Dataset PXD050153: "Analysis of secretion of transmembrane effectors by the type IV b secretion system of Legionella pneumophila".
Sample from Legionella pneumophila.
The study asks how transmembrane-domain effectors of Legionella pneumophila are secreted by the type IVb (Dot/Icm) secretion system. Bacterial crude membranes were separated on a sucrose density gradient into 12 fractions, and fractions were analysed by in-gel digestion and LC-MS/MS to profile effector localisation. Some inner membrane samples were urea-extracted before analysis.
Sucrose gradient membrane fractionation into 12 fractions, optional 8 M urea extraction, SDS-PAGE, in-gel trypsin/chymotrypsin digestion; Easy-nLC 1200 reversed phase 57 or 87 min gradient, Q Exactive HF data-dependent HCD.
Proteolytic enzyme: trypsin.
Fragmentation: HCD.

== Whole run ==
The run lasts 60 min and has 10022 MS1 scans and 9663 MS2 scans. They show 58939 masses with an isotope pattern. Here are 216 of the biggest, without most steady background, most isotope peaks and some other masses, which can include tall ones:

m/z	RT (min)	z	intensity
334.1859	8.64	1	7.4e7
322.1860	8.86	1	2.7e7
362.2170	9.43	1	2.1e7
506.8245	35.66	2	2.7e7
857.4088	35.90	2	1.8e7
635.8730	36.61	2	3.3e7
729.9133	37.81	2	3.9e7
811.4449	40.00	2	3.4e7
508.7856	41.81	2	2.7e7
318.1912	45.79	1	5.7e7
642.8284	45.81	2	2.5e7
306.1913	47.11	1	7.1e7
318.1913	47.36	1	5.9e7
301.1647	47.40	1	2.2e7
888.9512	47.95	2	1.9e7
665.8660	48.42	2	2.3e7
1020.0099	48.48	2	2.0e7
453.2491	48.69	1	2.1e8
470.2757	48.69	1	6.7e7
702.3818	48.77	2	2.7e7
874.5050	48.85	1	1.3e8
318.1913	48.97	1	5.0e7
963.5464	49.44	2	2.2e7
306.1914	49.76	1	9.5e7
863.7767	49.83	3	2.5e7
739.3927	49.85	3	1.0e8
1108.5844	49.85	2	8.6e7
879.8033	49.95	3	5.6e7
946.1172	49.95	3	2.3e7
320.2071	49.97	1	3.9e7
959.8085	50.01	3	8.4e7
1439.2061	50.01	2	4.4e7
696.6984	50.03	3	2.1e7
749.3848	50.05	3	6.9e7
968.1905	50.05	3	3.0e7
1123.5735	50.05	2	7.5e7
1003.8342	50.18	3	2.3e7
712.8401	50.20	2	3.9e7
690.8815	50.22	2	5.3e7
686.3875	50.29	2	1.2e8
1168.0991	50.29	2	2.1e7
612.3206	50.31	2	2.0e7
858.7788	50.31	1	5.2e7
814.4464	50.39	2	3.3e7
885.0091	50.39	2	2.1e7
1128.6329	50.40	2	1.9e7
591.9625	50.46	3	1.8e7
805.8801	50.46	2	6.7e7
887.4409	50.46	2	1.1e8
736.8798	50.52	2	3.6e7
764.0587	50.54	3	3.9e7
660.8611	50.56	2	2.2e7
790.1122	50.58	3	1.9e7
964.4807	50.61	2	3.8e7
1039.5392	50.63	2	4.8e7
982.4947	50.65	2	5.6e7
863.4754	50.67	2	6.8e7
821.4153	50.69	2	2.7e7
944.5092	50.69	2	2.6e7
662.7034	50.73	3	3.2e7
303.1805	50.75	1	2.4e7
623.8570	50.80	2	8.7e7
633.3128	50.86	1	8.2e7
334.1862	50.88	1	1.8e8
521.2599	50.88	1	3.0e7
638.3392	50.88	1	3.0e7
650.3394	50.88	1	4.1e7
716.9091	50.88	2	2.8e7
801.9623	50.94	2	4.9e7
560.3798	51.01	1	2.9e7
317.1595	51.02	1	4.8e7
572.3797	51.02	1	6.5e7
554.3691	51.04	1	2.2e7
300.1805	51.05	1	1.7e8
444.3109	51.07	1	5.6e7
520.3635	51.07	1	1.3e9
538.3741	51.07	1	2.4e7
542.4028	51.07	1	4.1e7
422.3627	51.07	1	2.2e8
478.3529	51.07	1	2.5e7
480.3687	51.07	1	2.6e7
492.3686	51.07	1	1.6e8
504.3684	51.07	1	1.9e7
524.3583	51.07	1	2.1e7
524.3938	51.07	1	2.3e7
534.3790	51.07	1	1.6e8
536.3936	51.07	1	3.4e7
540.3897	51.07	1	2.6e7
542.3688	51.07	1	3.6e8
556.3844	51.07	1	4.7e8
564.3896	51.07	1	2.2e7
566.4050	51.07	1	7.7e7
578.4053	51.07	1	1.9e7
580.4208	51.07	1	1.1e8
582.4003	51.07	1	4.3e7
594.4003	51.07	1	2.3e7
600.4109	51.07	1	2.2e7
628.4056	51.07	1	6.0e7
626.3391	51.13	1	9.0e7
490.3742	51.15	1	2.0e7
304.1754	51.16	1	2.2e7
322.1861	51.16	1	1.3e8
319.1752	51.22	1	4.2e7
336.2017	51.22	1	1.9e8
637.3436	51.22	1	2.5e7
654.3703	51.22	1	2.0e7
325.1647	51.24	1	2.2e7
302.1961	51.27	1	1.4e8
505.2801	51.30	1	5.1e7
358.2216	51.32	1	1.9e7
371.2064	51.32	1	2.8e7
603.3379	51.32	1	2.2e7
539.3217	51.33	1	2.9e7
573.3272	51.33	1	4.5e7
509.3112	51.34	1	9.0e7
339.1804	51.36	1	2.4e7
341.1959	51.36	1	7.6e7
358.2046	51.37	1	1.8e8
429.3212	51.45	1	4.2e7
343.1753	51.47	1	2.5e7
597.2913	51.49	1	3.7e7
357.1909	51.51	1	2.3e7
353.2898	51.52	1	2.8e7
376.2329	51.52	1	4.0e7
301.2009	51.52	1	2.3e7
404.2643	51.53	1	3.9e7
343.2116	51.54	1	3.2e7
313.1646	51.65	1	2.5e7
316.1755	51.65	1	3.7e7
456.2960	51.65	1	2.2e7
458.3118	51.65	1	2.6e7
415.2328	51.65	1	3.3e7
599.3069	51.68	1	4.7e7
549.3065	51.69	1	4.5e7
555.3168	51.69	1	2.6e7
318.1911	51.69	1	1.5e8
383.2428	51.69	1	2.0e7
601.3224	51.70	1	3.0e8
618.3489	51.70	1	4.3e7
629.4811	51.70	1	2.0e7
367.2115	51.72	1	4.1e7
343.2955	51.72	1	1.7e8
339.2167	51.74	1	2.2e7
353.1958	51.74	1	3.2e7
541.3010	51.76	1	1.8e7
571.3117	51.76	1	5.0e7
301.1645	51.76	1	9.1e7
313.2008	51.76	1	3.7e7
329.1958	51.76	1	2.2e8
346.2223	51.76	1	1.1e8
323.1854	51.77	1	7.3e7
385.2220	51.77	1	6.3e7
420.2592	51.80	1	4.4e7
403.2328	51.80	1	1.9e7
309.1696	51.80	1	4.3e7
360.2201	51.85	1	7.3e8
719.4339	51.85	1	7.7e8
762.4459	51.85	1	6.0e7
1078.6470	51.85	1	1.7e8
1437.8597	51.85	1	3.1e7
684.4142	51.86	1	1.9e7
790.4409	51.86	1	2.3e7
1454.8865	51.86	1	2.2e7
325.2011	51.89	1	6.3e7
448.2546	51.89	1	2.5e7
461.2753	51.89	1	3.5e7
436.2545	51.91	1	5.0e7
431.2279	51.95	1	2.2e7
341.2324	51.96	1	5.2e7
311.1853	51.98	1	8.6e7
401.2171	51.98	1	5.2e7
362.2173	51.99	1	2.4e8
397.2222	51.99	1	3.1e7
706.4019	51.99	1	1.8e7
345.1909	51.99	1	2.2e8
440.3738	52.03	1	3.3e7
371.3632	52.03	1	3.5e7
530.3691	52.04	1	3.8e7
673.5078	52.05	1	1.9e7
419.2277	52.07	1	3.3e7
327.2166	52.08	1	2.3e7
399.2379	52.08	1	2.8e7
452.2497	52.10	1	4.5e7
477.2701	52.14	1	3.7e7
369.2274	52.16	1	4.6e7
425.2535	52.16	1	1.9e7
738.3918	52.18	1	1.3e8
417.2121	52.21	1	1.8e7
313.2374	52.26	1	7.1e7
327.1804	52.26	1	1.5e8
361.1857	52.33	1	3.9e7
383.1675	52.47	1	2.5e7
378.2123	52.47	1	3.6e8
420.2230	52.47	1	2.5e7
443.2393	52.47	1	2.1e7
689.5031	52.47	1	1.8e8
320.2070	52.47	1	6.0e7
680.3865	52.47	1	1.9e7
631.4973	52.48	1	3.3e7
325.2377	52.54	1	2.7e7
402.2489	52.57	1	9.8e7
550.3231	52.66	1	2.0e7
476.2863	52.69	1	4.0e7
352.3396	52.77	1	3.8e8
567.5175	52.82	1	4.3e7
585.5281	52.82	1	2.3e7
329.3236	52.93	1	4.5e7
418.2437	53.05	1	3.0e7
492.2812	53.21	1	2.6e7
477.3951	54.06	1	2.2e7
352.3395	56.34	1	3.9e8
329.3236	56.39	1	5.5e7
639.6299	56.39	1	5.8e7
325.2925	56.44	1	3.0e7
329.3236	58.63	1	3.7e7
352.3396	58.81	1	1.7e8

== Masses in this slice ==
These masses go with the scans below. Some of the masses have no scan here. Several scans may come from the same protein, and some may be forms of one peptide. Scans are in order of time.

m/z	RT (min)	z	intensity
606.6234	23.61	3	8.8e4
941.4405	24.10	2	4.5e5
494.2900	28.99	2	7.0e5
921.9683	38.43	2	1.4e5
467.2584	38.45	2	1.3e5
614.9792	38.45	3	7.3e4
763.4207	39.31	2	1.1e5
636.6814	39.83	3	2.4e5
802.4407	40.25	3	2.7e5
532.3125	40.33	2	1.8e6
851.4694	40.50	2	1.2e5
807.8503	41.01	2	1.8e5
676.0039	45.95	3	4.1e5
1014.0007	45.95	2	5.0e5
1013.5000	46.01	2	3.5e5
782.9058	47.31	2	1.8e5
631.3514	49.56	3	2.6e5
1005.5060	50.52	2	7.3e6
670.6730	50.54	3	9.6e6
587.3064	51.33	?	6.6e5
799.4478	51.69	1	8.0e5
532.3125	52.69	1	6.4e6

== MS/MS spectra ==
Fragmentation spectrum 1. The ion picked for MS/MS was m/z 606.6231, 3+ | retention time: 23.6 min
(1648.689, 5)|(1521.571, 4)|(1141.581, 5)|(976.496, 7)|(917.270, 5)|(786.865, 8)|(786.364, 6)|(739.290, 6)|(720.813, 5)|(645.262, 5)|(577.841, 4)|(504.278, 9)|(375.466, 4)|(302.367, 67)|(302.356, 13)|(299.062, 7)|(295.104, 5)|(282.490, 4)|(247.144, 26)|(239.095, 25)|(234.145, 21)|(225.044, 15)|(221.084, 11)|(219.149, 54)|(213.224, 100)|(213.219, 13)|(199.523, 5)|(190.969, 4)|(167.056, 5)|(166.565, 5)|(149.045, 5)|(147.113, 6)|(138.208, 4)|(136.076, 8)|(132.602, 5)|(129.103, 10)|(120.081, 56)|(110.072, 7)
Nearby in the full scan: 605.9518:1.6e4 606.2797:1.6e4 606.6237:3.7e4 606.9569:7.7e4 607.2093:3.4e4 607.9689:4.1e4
Rank 1: VFIDDDHTEIEAAQSK (90%)
Annotated peaks:
120.08: immonium F
219.15: a(2)
247.14: b(2)
234.15: y(2)
129.10: y(1)-H2O
504.28: y(5)
786.87: y(14)(2+) iso1
110.07: immonium H
976.50: y(9)
147.11: y(1)
786.36: y(14)(2+)
720.81: y(13)-H2O(2+)

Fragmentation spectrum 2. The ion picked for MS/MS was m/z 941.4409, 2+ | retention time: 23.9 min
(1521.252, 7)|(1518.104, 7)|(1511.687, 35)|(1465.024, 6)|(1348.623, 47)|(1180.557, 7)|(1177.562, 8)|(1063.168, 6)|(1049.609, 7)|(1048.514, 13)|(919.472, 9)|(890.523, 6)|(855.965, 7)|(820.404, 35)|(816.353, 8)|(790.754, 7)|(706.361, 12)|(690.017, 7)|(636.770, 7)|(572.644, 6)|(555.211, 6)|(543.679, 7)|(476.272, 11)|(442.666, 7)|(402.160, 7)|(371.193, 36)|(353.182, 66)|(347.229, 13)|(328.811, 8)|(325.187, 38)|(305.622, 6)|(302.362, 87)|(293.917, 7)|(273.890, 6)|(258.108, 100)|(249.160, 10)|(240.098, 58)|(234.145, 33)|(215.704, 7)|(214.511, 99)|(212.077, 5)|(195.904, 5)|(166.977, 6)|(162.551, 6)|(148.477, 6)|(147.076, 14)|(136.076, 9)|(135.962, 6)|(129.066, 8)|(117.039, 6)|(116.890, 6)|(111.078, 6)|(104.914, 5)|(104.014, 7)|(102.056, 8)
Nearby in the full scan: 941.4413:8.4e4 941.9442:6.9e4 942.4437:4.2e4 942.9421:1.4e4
Rank 1: EQIYGNEEVNTEEISK (99%)
Annotated peaks:
258.11: b(2)
353.18: b(3)-H2O
240.10: b(2)-H2O
1348.62: y(12)
371.19: b(3)
820.40: y(7)
1511.69: y(13)
234.15: y(2)
347.23: y(3)
1048.51: y(9)
706.36: y(6)
476.27: y(4)
136.08: immonium Y
919.47: y(8)
1177.56: y(10)
816.35: b(7)-H2O
102.06: a(1)

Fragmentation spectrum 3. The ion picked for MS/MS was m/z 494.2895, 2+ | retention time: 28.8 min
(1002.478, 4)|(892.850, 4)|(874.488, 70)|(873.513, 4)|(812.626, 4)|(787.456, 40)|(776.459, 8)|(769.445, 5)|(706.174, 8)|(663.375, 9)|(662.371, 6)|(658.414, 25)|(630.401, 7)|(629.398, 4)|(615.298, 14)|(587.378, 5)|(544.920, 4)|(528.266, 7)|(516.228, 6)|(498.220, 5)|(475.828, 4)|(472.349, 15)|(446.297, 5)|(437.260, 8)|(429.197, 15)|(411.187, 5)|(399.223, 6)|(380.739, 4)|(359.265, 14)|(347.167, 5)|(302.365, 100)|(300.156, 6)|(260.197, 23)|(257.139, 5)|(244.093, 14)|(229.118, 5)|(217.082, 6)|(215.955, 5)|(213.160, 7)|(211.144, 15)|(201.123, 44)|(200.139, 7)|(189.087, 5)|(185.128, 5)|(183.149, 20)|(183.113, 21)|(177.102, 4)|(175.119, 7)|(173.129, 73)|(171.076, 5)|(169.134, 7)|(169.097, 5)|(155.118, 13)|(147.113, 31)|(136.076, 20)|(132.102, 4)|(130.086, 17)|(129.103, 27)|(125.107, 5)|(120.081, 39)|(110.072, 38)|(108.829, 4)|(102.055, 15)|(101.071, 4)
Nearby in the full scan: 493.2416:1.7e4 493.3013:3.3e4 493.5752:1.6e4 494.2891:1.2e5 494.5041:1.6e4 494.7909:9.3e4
Rank 1: LSEADLVIK (99%)
Annotated peaks:
173.13: a(2)
874.49: y(8)
201.12: b(2)
787.46: y(7)
147.11: y(1)
129.10: y(1)-H2O
658.41: y(6)
260.20: y(2)
183.11: b(2)-H2O
130.09: y(1)-NH3
472.35: y(4)
102.06: immonium E
429.20: EADL internal
359.27: y(3)
213.16: LV internal
399.22: ADLV internal
516.23: b(5)
217.08: SE internal
300.16: ADL internal
587.38: y(5)
189.09: SE-CO internal
229.12: DL internal
498.22: b(5)-H2O
769.45: y(7)-H2O

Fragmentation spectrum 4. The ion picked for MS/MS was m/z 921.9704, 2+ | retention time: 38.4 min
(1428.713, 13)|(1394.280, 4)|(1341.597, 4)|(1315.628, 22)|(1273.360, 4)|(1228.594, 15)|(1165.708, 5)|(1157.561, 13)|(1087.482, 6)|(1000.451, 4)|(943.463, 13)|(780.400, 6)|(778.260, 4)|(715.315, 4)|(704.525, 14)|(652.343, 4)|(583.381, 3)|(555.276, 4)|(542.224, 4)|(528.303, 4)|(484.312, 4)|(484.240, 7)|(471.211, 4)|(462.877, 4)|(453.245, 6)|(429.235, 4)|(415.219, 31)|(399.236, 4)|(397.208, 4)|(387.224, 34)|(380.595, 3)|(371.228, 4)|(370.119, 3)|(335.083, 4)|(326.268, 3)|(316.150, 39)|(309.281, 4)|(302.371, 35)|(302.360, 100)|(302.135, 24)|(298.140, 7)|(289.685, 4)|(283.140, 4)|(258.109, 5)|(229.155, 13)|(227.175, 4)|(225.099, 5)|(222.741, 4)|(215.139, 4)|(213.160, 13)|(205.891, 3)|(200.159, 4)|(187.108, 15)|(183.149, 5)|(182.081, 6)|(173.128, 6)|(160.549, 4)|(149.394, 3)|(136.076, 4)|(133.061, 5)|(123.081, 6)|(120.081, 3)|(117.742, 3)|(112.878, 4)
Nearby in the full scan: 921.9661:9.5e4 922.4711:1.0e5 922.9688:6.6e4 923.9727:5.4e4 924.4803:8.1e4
Rank 1: LSDVLSADVYQQAHSPL (99%)
Annotated peaks:
316.15: b(3)
387.22: a(4)
415.22: b(4)
302.14: SDV internal
1315.63: y(12)
1228.59: y(11)
229.16: y(2)
1428.71: y(13)
943.46: y(8)
1157.56: y(10)
298.14: b(3)-H2O
173.13: a(2)
453.25: y(4)
780.40: y(7)
528.30: b(5)
652.34: y(6)
397.21: b(4)-H2O
136.08: immonium Y
371.23: VLSA internal

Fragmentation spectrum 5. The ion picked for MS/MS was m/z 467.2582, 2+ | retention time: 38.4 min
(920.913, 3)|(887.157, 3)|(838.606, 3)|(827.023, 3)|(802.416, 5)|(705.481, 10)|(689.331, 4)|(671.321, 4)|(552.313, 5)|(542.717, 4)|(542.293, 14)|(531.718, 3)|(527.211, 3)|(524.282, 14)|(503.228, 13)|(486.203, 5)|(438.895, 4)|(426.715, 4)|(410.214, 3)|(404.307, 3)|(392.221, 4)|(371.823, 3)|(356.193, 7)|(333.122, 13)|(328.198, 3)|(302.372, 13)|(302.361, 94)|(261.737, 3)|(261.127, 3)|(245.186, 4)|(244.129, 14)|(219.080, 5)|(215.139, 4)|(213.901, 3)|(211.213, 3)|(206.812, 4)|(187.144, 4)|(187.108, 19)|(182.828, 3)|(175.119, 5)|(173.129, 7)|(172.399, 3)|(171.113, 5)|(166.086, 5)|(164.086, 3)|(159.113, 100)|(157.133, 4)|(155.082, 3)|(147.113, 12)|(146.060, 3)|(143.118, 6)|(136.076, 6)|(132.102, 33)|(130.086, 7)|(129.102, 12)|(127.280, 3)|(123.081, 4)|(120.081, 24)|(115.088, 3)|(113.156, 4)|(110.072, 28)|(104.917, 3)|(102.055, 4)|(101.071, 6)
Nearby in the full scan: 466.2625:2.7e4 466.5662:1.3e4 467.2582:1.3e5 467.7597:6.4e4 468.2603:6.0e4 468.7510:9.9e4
Rank 1: SVGINAM(ox)IL (99%)
Annotated peaks:
159.11: a(2)
132.10: y(1)
187.11: b(2)
542.29: b(6)
244.13: b(3)
524.28: b(6)-H2O
333.12: NAM(ox) internal
356.19: GINA internal
802.42: b(8)
392.22: y(3)
689.33: b(7)
671.32: b(7)-H2O
245.19: y(2)

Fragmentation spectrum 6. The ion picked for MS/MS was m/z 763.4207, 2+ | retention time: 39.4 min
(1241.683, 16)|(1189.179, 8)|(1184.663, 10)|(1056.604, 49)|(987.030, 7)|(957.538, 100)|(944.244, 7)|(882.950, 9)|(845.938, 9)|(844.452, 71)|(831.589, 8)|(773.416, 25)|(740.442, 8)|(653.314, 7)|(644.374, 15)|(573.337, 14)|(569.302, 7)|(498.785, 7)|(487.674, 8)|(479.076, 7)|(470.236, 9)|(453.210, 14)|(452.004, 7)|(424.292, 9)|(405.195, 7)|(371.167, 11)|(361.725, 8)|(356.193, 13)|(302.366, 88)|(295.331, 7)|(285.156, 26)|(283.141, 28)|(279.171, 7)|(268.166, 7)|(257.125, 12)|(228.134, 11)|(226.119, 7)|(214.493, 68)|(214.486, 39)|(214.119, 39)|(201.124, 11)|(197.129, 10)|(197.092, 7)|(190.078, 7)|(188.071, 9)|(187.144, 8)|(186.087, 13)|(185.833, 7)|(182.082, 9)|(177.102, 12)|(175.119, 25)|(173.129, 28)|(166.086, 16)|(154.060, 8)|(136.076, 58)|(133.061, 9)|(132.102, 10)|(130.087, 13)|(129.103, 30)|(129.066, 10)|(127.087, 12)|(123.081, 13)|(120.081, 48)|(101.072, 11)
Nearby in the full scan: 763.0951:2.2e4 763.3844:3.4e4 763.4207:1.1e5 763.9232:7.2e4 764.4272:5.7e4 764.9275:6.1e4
Rank 1: VNAGQVIAEAGLIDR (99%)
Annotated peaks:
957.54: y(9)
844.45: y(8)
1056.60: y(10)
214.12: b(2)
285.16: b(3)
175.12: y(1)
773.42: y(7)
1241.68: y(12)
644.37: y(6)
573.34: y(5)
453.21: b(5)-NH3
356.19: AGQV internal
257.13: AGQ internal
101.07: immonium Q
371.17: NAGQ internal
1184.66: y(11)
470.24: b(5)
569.30: b(6)
197.09: b(2)-NH3

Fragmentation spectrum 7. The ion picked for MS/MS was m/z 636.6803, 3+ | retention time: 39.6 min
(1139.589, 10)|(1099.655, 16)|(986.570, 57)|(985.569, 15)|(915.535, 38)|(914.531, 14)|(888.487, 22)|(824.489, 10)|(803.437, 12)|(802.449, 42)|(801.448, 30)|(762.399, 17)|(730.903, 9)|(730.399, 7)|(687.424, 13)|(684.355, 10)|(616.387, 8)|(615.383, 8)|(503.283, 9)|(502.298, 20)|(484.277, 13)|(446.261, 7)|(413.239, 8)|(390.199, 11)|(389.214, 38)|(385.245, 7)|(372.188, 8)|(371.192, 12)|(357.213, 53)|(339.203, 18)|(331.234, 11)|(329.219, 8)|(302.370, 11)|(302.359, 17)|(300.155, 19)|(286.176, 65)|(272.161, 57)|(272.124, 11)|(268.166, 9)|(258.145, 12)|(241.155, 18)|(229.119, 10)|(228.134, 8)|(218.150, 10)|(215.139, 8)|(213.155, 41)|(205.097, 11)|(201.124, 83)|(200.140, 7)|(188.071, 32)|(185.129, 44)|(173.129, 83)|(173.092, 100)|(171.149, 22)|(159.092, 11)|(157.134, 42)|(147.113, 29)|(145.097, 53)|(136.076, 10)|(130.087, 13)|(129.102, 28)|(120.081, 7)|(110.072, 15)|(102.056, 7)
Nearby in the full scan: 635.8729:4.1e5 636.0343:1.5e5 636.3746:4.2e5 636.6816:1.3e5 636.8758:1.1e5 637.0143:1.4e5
Rank 1: SLALGVDIGGHPM(ox)VVDLAK (99%)
Annotated peaks:
173.13: a(2)
201.12: b(2)
272.16: b(3)
147.11: y(1)
129.10: y(1)-H2O
888.49: y(8)
300.16: DLA internal
762.40: y(15)(2+)
110.07: immonium H
130.09: y(1)-NH3
331.23: y(3)
272.12: GVD internal
1139.59: y(11)
684.36: y(13)(2+)
218.15: y(2)
824.49: y(8)-CH4SO
730.90: y(15)-CH4SO(2+) iso1
228.13: IGG internal
385.25: b(4)
200.14: y(2)-H2O
446.26: y(4)
730.40: y(15)-CH4SO(2+)

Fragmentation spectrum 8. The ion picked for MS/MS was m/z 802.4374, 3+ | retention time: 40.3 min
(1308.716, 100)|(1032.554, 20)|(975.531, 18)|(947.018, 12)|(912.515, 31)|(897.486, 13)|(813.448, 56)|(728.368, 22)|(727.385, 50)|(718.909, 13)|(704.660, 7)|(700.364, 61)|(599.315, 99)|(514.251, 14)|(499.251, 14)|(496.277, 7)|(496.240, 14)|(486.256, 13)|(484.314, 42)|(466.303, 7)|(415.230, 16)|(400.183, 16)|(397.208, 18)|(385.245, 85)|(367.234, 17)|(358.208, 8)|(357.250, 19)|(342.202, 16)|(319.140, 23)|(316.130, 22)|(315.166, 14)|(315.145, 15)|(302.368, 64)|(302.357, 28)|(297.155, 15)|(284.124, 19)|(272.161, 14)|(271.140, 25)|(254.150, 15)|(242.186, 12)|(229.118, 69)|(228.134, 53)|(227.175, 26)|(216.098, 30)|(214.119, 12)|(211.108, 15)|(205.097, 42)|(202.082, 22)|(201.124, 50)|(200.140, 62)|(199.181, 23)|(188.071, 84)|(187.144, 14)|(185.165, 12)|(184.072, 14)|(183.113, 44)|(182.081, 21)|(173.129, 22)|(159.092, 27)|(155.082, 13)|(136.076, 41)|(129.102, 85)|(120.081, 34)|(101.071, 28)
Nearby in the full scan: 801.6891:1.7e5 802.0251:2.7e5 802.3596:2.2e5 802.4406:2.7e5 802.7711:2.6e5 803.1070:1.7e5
Rank 1: LDINGVEDLKPGELVITPSGPNK (99%)
Annotated peaks:
1308.72: y(13)
599.32: y(6)
129.10: y(1)-H2O
229.12: b(2)
700.36: y(7)
813.45: y(8)
201.12: a(2)
912.52: y(9)
271.14: NGV internal
1032.55: y(20)(2+)
284.12: PGE internal
397.21: PGEL internal
975.53: y(19)(2+)
415.23: y(4)
342.20: b(3)
400.18: DING internal
211.11: b(2)-H2O
496.24: b(5)-NH3
718.91: y(14)(2+)
897.49: y(17)(2+)
486.26: EDLK internal
947.02: y(18)(2+)
358.21: y(3)
496.28: PGELV internal

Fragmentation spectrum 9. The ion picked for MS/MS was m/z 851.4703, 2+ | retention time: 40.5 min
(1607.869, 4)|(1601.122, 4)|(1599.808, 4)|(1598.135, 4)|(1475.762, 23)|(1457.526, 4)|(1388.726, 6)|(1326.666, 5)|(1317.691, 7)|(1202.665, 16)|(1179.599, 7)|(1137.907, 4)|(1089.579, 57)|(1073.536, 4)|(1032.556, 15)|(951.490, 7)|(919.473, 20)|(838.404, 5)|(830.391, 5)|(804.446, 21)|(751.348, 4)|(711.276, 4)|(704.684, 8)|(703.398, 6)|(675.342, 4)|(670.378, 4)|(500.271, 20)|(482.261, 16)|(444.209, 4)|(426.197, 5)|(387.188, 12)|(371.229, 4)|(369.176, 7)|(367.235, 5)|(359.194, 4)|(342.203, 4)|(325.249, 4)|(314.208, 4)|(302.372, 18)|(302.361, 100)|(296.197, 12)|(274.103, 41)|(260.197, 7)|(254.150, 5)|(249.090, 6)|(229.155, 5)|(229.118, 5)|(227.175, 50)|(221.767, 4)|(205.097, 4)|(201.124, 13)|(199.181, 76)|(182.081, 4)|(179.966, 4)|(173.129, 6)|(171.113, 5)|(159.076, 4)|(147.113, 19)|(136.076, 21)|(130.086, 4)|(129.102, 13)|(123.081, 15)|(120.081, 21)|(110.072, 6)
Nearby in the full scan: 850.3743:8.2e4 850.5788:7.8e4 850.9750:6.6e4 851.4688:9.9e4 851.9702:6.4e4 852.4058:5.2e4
Rank 1: LISADLGLDTTQDVLK (99%)
Annotated peaks:
199.18: a(2)
1089.58: y(10)
227.18: b(2)
274.10: SAD internal
1475.76: y(14)
804.45: y(7)
919.47: y(8)
500.27: b(5)
147.11: y(1)
482.26: b(5)-H2O
1202.67: y(11)
1032.56: y(9)
201.12: IS internal
129.10: y(1)-H2O
387.19: ISAD internal
296.20: b(3)-H2O
260.20: y(2)
1317.69: y(12)
703.40: y(6)
173.13: IS-CO internal
1388.73: y(13)
367.24: b(4)-H2O
171.11: LG internal
229.12: DL internal
159.08: SA internal
444.21: TQDV internal
130.09: y(1)-NH3
670.38: b(7)
314.21: b(3)

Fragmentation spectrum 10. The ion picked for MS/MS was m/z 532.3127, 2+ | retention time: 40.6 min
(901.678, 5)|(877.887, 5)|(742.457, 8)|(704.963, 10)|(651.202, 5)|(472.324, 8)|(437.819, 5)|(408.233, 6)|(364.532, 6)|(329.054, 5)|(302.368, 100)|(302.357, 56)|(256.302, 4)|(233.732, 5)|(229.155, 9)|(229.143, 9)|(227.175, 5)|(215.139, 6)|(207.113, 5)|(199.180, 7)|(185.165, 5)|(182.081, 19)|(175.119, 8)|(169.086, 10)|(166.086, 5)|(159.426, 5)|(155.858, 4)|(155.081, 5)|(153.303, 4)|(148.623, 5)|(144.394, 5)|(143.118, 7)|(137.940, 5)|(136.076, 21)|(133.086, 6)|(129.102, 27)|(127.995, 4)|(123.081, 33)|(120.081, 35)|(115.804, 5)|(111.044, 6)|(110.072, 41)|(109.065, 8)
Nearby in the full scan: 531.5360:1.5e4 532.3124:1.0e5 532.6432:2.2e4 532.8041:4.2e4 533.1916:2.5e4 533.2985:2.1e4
Rank 1: unidentified

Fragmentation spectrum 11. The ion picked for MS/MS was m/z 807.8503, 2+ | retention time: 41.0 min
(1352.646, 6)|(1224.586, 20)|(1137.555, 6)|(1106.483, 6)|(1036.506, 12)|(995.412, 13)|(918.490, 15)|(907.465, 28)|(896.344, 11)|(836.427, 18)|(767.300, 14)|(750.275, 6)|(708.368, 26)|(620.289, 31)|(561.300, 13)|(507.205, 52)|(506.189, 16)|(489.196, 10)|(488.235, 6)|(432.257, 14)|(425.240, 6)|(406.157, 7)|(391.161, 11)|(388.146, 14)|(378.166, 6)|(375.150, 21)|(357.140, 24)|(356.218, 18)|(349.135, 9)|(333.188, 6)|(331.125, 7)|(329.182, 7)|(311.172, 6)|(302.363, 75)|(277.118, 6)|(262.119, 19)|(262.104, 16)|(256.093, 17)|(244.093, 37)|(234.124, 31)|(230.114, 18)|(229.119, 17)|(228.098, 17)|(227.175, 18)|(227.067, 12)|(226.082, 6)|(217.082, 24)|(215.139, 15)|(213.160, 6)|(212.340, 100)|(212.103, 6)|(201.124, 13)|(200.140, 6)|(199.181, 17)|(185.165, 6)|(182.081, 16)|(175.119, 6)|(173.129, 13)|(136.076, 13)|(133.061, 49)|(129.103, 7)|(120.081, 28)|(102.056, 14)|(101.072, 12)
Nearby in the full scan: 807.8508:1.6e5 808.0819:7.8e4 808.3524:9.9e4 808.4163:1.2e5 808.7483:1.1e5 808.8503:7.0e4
Rank 1: NFEDNFEVITGSEN (99%)
Annotated peaks:
507.21: y(5)
133.06: y(1)
244.09: y(2)-H2O
620.29: y(6)
234.12: a(2)
120.08: immonium F
375.15: TGSE internal
262.12: b(2)
262.10: y(2)
506.19: b(4)
767.30: b(6)
388.15: y(4)-H2O
102.06: immonium E
995.41: b(8)
896.34: b(7)
391.16: b(3)
489.20: y(5)-H2O
349.14: y(3)
406.16: y(4)
331.13: y(3)-H2O
750.28: b(6)-NH3

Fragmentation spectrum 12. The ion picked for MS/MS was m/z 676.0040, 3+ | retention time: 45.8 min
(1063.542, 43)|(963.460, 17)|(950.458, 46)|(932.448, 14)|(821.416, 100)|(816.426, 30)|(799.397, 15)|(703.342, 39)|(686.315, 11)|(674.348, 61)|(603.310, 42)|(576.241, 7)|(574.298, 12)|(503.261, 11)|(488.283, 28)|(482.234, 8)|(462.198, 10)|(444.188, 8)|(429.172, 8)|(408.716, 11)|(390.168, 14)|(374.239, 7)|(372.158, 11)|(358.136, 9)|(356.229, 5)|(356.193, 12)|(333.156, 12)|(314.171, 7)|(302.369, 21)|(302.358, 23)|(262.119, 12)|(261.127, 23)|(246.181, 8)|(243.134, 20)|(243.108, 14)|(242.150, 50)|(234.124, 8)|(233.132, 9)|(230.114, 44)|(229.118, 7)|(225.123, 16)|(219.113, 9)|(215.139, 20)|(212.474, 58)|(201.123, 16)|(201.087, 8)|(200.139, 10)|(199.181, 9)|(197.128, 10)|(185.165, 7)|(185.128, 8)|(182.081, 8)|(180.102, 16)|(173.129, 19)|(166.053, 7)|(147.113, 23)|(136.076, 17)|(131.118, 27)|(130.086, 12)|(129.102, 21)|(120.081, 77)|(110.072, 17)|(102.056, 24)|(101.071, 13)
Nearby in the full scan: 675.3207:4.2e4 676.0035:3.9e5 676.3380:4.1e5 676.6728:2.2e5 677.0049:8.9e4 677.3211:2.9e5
Rank 1: LQNFAELM(ox)LEFADNQVK (99%)
Annotated peaks:
821.42: y(7)
120.08: immonium F
674.35: y(6)
242.15: b(2)
950.46: y(8)
1063.54: y(9)
603.31: y(5)
703.34: b(6)
816.43: b(7)
488.28: y(4)
102.06: immonium E
147.11: y(1)
261.13: LM(ox) internal
129.10: y(1)-H2O
243.13: EL internal
215.14: EL-CO internal
963.46: b(8)
225.12: b(2)-NH3
799.40: b(7)-NH3
243.11: QN internal
390.17: ELM(ox) internal
932.45: y(8)-H2O
101.07: immonium Q
574.30: b(5)
262.12: NF internal
130.09: y(1)-NH3
356.19: b(3)
333.16: NFA internal
686.32: b(6)-NH3
372.16: ELM(ox)-H2O internal
503.26: b(4)
462.20: NFAE internal
219.11: FA internal
233.13: LM(ox)-CO internal
358.14: DNQ internal
429.17: ADNQ internal
234.12: NF-CO internal
246.18: y(2)
201.09: AE internal
374.24: y(3)
314.17: AEL internal
356.23: y(3)-H2O

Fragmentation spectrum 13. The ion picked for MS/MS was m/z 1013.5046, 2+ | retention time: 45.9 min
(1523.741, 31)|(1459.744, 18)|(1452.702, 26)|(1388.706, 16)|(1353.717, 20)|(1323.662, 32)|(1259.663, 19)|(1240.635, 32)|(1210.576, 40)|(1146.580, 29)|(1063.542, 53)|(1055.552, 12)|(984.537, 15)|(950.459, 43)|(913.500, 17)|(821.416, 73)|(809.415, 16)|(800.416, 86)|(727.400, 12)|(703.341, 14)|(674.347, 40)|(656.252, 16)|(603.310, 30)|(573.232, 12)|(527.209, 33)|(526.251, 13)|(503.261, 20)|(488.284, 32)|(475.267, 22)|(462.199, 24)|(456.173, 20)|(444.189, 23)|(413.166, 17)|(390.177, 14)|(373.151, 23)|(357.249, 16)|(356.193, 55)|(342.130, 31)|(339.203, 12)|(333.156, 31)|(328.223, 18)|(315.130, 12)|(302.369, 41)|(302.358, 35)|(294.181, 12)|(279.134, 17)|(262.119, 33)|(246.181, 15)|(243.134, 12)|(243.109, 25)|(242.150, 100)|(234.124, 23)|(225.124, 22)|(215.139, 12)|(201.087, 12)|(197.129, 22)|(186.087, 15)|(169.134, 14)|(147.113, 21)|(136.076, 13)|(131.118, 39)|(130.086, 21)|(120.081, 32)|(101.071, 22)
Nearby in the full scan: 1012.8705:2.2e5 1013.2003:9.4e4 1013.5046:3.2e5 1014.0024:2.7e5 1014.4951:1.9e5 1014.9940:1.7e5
The same neutral mass as scan 12, in a different charge state and at about the same time. The peaks in common include scan 12's y(1), y(2), y(4), y(5), y(6), y(7), y(8) and y(9).
Rank 1: LQNFAELM(ox)LEFADNQVK (99%)
Annotated peaks:
242.15: b(2)
821.42: y(7)
356.19: b(3)
1063.54: y(9)
950.46: y(8)
674.35: y(6)
1210.58: y(10)
262.12: NF internal
120.08: immonium F
488.28: y(4)
1323.66: y(11)
1523.74: y(13)
333.16: NFA internal
603.31: y(5)
1146.58: y(10)-CH4SO
1452.70: y(12)
243.11: QN internal
462.20: NFAE internal
234.12: NF-CO internal
475.27: a(4)
101.07: immonium Q
225.12: b(2)-NH3
130.09: y(1)-NH3
147.11: y(1)
503.26: b(4)
1259.66: y(11)-CH4SO
1459.74: y(13)-CH4SO
1388.71: y(12)-CH4SO
246.18: y(2)
390.18: QNF internal
703.34: b(6)
243.13: EL internal
215.14: EL-CO internal
201.09: AE internal

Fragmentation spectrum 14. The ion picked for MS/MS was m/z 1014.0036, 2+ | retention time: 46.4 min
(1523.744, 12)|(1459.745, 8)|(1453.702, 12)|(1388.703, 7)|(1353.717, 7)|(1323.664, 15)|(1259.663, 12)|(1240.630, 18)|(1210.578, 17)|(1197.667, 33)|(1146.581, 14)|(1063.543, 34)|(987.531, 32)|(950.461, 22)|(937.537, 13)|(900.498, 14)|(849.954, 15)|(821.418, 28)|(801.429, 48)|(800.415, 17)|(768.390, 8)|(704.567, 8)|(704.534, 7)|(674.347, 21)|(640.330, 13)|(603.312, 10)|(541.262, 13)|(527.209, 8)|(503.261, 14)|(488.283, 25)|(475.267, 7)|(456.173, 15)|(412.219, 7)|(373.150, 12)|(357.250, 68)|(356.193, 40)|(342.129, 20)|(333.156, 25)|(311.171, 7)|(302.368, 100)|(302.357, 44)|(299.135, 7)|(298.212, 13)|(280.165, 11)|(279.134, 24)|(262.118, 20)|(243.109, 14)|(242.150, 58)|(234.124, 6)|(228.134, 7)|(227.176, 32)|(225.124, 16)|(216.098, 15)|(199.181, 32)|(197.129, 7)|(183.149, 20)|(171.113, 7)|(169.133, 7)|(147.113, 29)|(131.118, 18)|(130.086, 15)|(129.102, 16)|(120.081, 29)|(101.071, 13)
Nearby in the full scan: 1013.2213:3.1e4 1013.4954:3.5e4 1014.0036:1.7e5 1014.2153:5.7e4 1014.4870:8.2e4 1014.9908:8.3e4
Rank 1: LQNFAELM(ox)LEFADNQVK at M+1 (99%)
Annotated peaks:
242.15: b(2)
356.19: b(3)
1063.54: y(9)
147.11: y(1)
120.08: immonium F
821.42: y(7)
488.28: y(4)
333.16: NFA internal
950.46: y(8)
674.35: y(6)
1210.58: y(10)
129.10: y(1)-H2O
225.12: b(2)-NH3
1323.66: y(11)
130.09: y(1)-NH3
1146.58: y(10)-CH4SO
503.26: b(4)
101.07: immonium Q
1259.66: y(11)-CH4SO
1523.74: y(13)
603.31: y(5)
1459.75: y(13)-CH4SO
1388.70: y(12)-CH4SO
475.27: a(4)

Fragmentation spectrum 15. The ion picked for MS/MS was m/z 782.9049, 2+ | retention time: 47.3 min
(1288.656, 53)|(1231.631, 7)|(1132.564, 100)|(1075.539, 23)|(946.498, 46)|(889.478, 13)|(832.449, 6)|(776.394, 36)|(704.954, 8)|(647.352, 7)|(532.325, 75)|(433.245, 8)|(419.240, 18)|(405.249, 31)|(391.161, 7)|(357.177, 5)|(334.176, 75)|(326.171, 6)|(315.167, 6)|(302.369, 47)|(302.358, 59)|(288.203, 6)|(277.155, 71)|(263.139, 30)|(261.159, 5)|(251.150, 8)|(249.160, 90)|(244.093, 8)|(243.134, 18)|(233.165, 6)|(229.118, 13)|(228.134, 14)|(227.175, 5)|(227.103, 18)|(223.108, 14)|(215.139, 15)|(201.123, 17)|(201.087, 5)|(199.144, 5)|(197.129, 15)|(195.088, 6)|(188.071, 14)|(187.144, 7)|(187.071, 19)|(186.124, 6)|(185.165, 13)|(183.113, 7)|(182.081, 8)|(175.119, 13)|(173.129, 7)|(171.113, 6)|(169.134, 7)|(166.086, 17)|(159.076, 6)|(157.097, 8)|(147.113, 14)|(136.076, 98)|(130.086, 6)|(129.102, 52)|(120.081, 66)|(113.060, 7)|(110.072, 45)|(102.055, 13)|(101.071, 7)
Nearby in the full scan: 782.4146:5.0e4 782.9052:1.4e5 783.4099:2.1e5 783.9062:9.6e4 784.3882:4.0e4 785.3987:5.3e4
Rank 1: YLGVGEGIEDLRPF (99%)
Annotated peaks:
1132.56: y(10)
136.08: immonium Y
249.16: a(2)
334.18: b(3)
532.33: y(4)
277.16: b(2)
120.08: immonium F
1288.66: y(12)
129.10: GV-CO internal
946.50: y(8)
776.39: y(6)
405.25: a(4)
263.14: y(2)
1075.54: y(9)
187.07: GE internal
243.13: IE internal
419.24: y(3)
201.12: DL-CO internal
166.09: y(1)
215.14: IE-CO internal
102.06: immonium E
889.48: y(7)
229.12: DL internal
244.09: GEG internal
157.10: GV internal
433.25: b(4)
647.35: y(5)
1231.63: y(11)
171.11: LG internal
159.08: GE-CO internal
357.18: GEGI internal

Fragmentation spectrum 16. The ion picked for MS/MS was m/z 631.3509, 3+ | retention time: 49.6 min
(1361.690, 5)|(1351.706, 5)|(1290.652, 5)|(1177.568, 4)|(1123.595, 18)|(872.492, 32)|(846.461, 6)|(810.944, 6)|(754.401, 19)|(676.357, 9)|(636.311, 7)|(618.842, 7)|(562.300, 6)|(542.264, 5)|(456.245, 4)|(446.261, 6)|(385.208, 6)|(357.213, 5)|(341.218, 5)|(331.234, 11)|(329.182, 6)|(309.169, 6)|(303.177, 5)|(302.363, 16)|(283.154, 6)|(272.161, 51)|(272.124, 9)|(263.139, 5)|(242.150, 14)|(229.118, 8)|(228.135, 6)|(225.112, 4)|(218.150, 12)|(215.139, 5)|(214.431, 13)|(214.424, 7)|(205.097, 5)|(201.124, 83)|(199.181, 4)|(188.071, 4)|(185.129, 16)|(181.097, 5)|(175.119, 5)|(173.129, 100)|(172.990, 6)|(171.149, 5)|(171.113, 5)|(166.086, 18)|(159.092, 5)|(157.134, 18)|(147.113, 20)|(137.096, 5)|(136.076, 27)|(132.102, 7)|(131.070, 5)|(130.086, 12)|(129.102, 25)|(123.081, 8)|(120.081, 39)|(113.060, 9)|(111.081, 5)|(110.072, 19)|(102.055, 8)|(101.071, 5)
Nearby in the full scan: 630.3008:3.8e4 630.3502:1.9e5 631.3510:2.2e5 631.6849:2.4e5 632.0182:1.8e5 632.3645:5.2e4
Relative to scan 7, this peptide measures about 15.99 Da lighter. Recurring here: that scan's b(2), b(3), y(1), y(2), y(3) and y(4). Moved by the same mass, divided by the ion's charge: scan 7's y(8) to 872.49, y(11) to 1123.60, y(13)(2+) to 676.36, y(15)(2+) to 754.40.
Rank 1: SLALGVDIGGHPMVVDLAK (99%)
Annotated peaks:
173.13: a(2)
201.12: b(2)
272.16: b(3)
872.49: y(8)
129.10: y(1)-H2O
147.11: y(1)
754.40: y(15)(2+)
110.07: immonium H
157.13: LA-CO internal
1123.60: y(11)
185.13: LA internal
242.15: ALG internal
130.09: y(1)-NH3
218.15: y(2)
331.23: y(3)
272.12: GVD internal
676.36: y(13)(2+)
229.12: DI internal
618.84: y(12)(2+)
846.46: y(17)(2+)
446.26: y(4)
228.14: IGG internal
810.94: y(16)(2+)
562.30: y(11)(2+)
385.21: LGVD internal
1351.71: y(13)
171.11: LG internal
542.26: PMVVD internal
341.22: ALGV internal

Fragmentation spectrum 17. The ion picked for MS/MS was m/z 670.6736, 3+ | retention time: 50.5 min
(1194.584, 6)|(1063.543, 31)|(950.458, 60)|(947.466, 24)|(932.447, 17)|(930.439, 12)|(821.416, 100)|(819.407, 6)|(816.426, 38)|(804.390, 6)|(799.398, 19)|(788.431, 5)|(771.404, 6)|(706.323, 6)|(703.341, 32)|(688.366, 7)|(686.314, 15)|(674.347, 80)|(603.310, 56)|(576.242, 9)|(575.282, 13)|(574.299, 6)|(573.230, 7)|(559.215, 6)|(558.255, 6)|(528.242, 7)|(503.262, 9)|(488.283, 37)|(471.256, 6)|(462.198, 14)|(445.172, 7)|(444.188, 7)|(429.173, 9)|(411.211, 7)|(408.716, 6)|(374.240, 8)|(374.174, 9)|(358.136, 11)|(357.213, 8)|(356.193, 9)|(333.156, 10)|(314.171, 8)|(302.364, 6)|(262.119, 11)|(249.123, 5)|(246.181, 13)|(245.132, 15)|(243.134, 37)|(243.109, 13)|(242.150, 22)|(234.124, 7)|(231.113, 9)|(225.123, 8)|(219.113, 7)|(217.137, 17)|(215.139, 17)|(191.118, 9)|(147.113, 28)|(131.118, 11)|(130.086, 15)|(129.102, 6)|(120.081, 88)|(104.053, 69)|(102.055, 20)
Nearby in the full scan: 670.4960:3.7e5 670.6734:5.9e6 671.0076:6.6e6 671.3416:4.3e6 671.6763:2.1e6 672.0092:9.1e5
Compared with scan 12, the neutral mass is about 15.99 Da lighter. Recurring here: scan 12's y(2), y(3), y(4), y(5), y(6), y(7), y(8) and y(9). Shifted by that mass: that scan's b(8) to 947.47.
Rank 1: LQNFAELMLEFADNQVK (99%)
Annotated peaks:
821.42: y(7)
120.08: immonium F
674.35: y(6)
104.05: immonium M
950.46: y(8)
603.31: y(5)
816.43: b(7)
243.13: EL internal
488.28: y(4)
703.34: b(6)
1063.54: y(9)
147.11: y(1)
947.47: b(8)
242.15: b(2)
102.06: immonium E
799.40: b(7)-NH3
215.14: EL-CO internal
217.14: LM-CO internal
932.45: y(8)-H2O
130.09: y(1)-NH3
686.31: b(6)-NH3
245.13: LM internal
462.20: NFAE internal
243.11: QN internal
246.18: y(2)
930.44: b(8)-NH3
262.12: NF internal
358.14: DNQ internal
333.16: NFA internal
374.17: ELM internal
429.17: ADNQ internal
503.26: b(4)
356.19: b(3)
191.12: FA-CO internal
357.21: y(3)-NH3
374.24: y(3)
314.17: AEL internal
225.12: b(2)-NH3
219.11: FA internal
234.12: NF-CO internal
411.21: y(7)(2+)
1194.58: y(10)
804.39: y(7)-NH3
471.26: y(4)-NH3
574.30: b(5)
129.10: y(1)-H2O
788.43: a(7)

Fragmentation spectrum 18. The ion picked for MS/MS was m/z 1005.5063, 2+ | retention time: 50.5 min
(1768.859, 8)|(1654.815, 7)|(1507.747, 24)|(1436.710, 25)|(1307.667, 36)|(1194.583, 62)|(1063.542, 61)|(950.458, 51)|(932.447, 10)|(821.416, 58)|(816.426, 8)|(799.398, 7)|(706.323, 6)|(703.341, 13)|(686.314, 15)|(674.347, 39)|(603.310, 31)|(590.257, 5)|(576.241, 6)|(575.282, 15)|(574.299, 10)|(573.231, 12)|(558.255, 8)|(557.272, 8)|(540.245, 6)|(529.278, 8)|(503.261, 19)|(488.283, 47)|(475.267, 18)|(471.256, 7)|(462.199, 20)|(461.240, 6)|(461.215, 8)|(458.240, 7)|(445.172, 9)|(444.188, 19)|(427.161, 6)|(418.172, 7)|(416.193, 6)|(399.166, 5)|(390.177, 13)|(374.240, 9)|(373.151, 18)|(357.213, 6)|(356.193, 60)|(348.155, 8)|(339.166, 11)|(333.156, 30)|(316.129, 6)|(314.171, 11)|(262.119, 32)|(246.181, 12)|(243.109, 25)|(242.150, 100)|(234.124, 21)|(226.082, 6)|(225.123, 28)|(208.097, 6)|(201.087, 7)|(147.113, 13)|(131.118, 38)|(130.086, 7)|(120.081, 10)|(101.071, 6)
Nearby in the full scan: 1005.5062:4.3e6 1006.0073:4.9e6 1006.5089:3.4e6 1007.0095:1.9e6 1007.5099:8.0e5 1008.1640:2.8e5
The same neutral mass as scan 17, at another charge and at about the same time. Shared peaks include scan 17's y(3), y(4), y(5), y(6), y(7), y(8), y(9) and y(10).
Rank 1: LQNFAELMLEFADNQVK (99%)
Annotated peaks:
242.15: b(2)
1194.58: y(10)
1063.54: y(9)
356.19: b(3)
821.42: y(7)
950.46: y(8)
488.28: y(4)
674.35: y(6)
1307.67: y(11)
262.12: NF internal
603.31: y(5)
333.16: NFA internal
225.12: b(2)-NH3
1436.71: y(12)
243.11: QN internal
1507.75: y(13)
234.12: NF-CO internal
462.20: NFAE internal
503.26: b(4)
475.27: a(4)
686.31: b(6)-NH3
390.18: QNF internal
703.34: b(6)
147.11: y(1)
246.18: y(2)
314.17: AEL internal
339.17: b(3)-NH3
120.08: immonium F
932.45: y(8)-H2O
574.30: b(5)
374.24: y(3)
816.43: b(7)
348.16: FAE internal
1768.86: y(15)
461.22: QNFA internal
557.27: b(5)-NH3
799.40: b(7)-NH3
471.26: y(4)-NH3
130.09: y(1)-NH3
1654.82: y(14)
201.09: AE internal
461.24: FAEL internal
357.21: y(3)-NH3
101.07: immonium Q

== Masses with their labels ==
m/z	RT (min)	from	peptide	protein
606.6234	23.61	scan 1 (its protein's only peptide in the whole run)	VFIDDDHTEIEAAQSK	Lpg2555 family Dot/Icm T4SS effector hydrolase (A0AAP3MCG1) (rests on one peptide)
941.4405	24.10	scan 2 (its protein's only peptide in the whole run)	EQIYGNEEVNTEEISK	DUF962 domain-containing protein (A0AAN5PJ60) (rests on one peptide)
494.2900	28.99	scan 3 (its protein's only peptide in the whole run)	LSEADLVIK	icmV (rests on one peptide)
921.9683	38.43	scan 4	LSDVLSADVYQQAHSPL	DNA translocase FtsK (A0A129WBF9)
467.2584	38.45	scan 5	SVGINAM(ox)IL	DNA translocase FtsK (A0A129WBF9)
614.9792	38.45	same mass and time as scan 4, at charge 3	LSDVLSADVYQQAHSPL	DNA translocase FtsK (A0A129WBF9)
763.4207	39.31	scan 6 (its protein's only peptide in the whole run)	VNAGQVIAEAGLIDR	nlpD (rests on one peptide)
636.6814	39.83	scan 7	SLALGVDIGGHPM(ox)VVDLAK	DNA translocase FtsK (A0A129WBF9)
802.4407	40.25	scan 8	LDINGVEDLKPGELVITPSGPNK	DUF4845 domain-containing protein (A0A128XIA4)
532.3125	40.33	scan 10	unassigned	-
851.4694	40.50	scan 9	LISADLGLDTTQDVLK	ftsY
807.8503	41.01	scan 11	NFEDNFEVITGSEN	DUF4845 domain-containing protein (A0A128XIA4)
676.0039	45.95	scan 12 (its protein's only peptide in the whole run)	LQNFAELM(ox)LEFADNQVK	atpB (rests on one peptide)
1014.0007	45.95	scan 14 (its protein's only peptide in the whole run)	LQNFAELM(ox)LEFADNQVK at M+1	atpB (rests on one peptide)
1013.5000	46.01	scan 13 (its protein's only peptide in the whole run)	LQNFAELM(ox)LEFADNQVK	atpB (rests on one peptide)
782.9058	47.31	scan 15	YLGVGEGIEDLRPF	ftsY
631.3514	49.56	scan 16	SLALGVDIGGHPMVVDLAK	DNA translocase FtsK (A0A129WBF9)
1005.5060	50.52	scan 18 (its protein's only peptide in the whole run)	LQNFAELMLEFADNQVK	atpB (rests on one peptide)
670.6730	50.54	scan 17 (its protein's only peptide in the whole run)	LQNFAELMLEFADNQVK	atpB (rests on one peptide)
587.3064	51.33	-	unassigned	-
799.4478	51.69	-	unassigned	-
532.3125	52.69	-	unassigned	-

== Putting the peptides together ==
- Scans 4, 5, 7 and 16: 3 peptides of DNA translocase FtsK (JBJ86_14875, A0A129WBF9). These scans cover residues 408-443 and 458-466 of its 794 residues.
- Scans 8 and 11: 2 peptides of DUF4845 domain-containing protein (NCTC12000_02011, A0A128XIA4). These scans cover residues 73-95 and 117-130 of its 130 residues.
- Scans 9 and 15: 2 peptides of Signal recognition particle receptor FtsY (ftsY, Q5ZS49). These scans cover residues 103-118 and 340-353 of its 368 residues.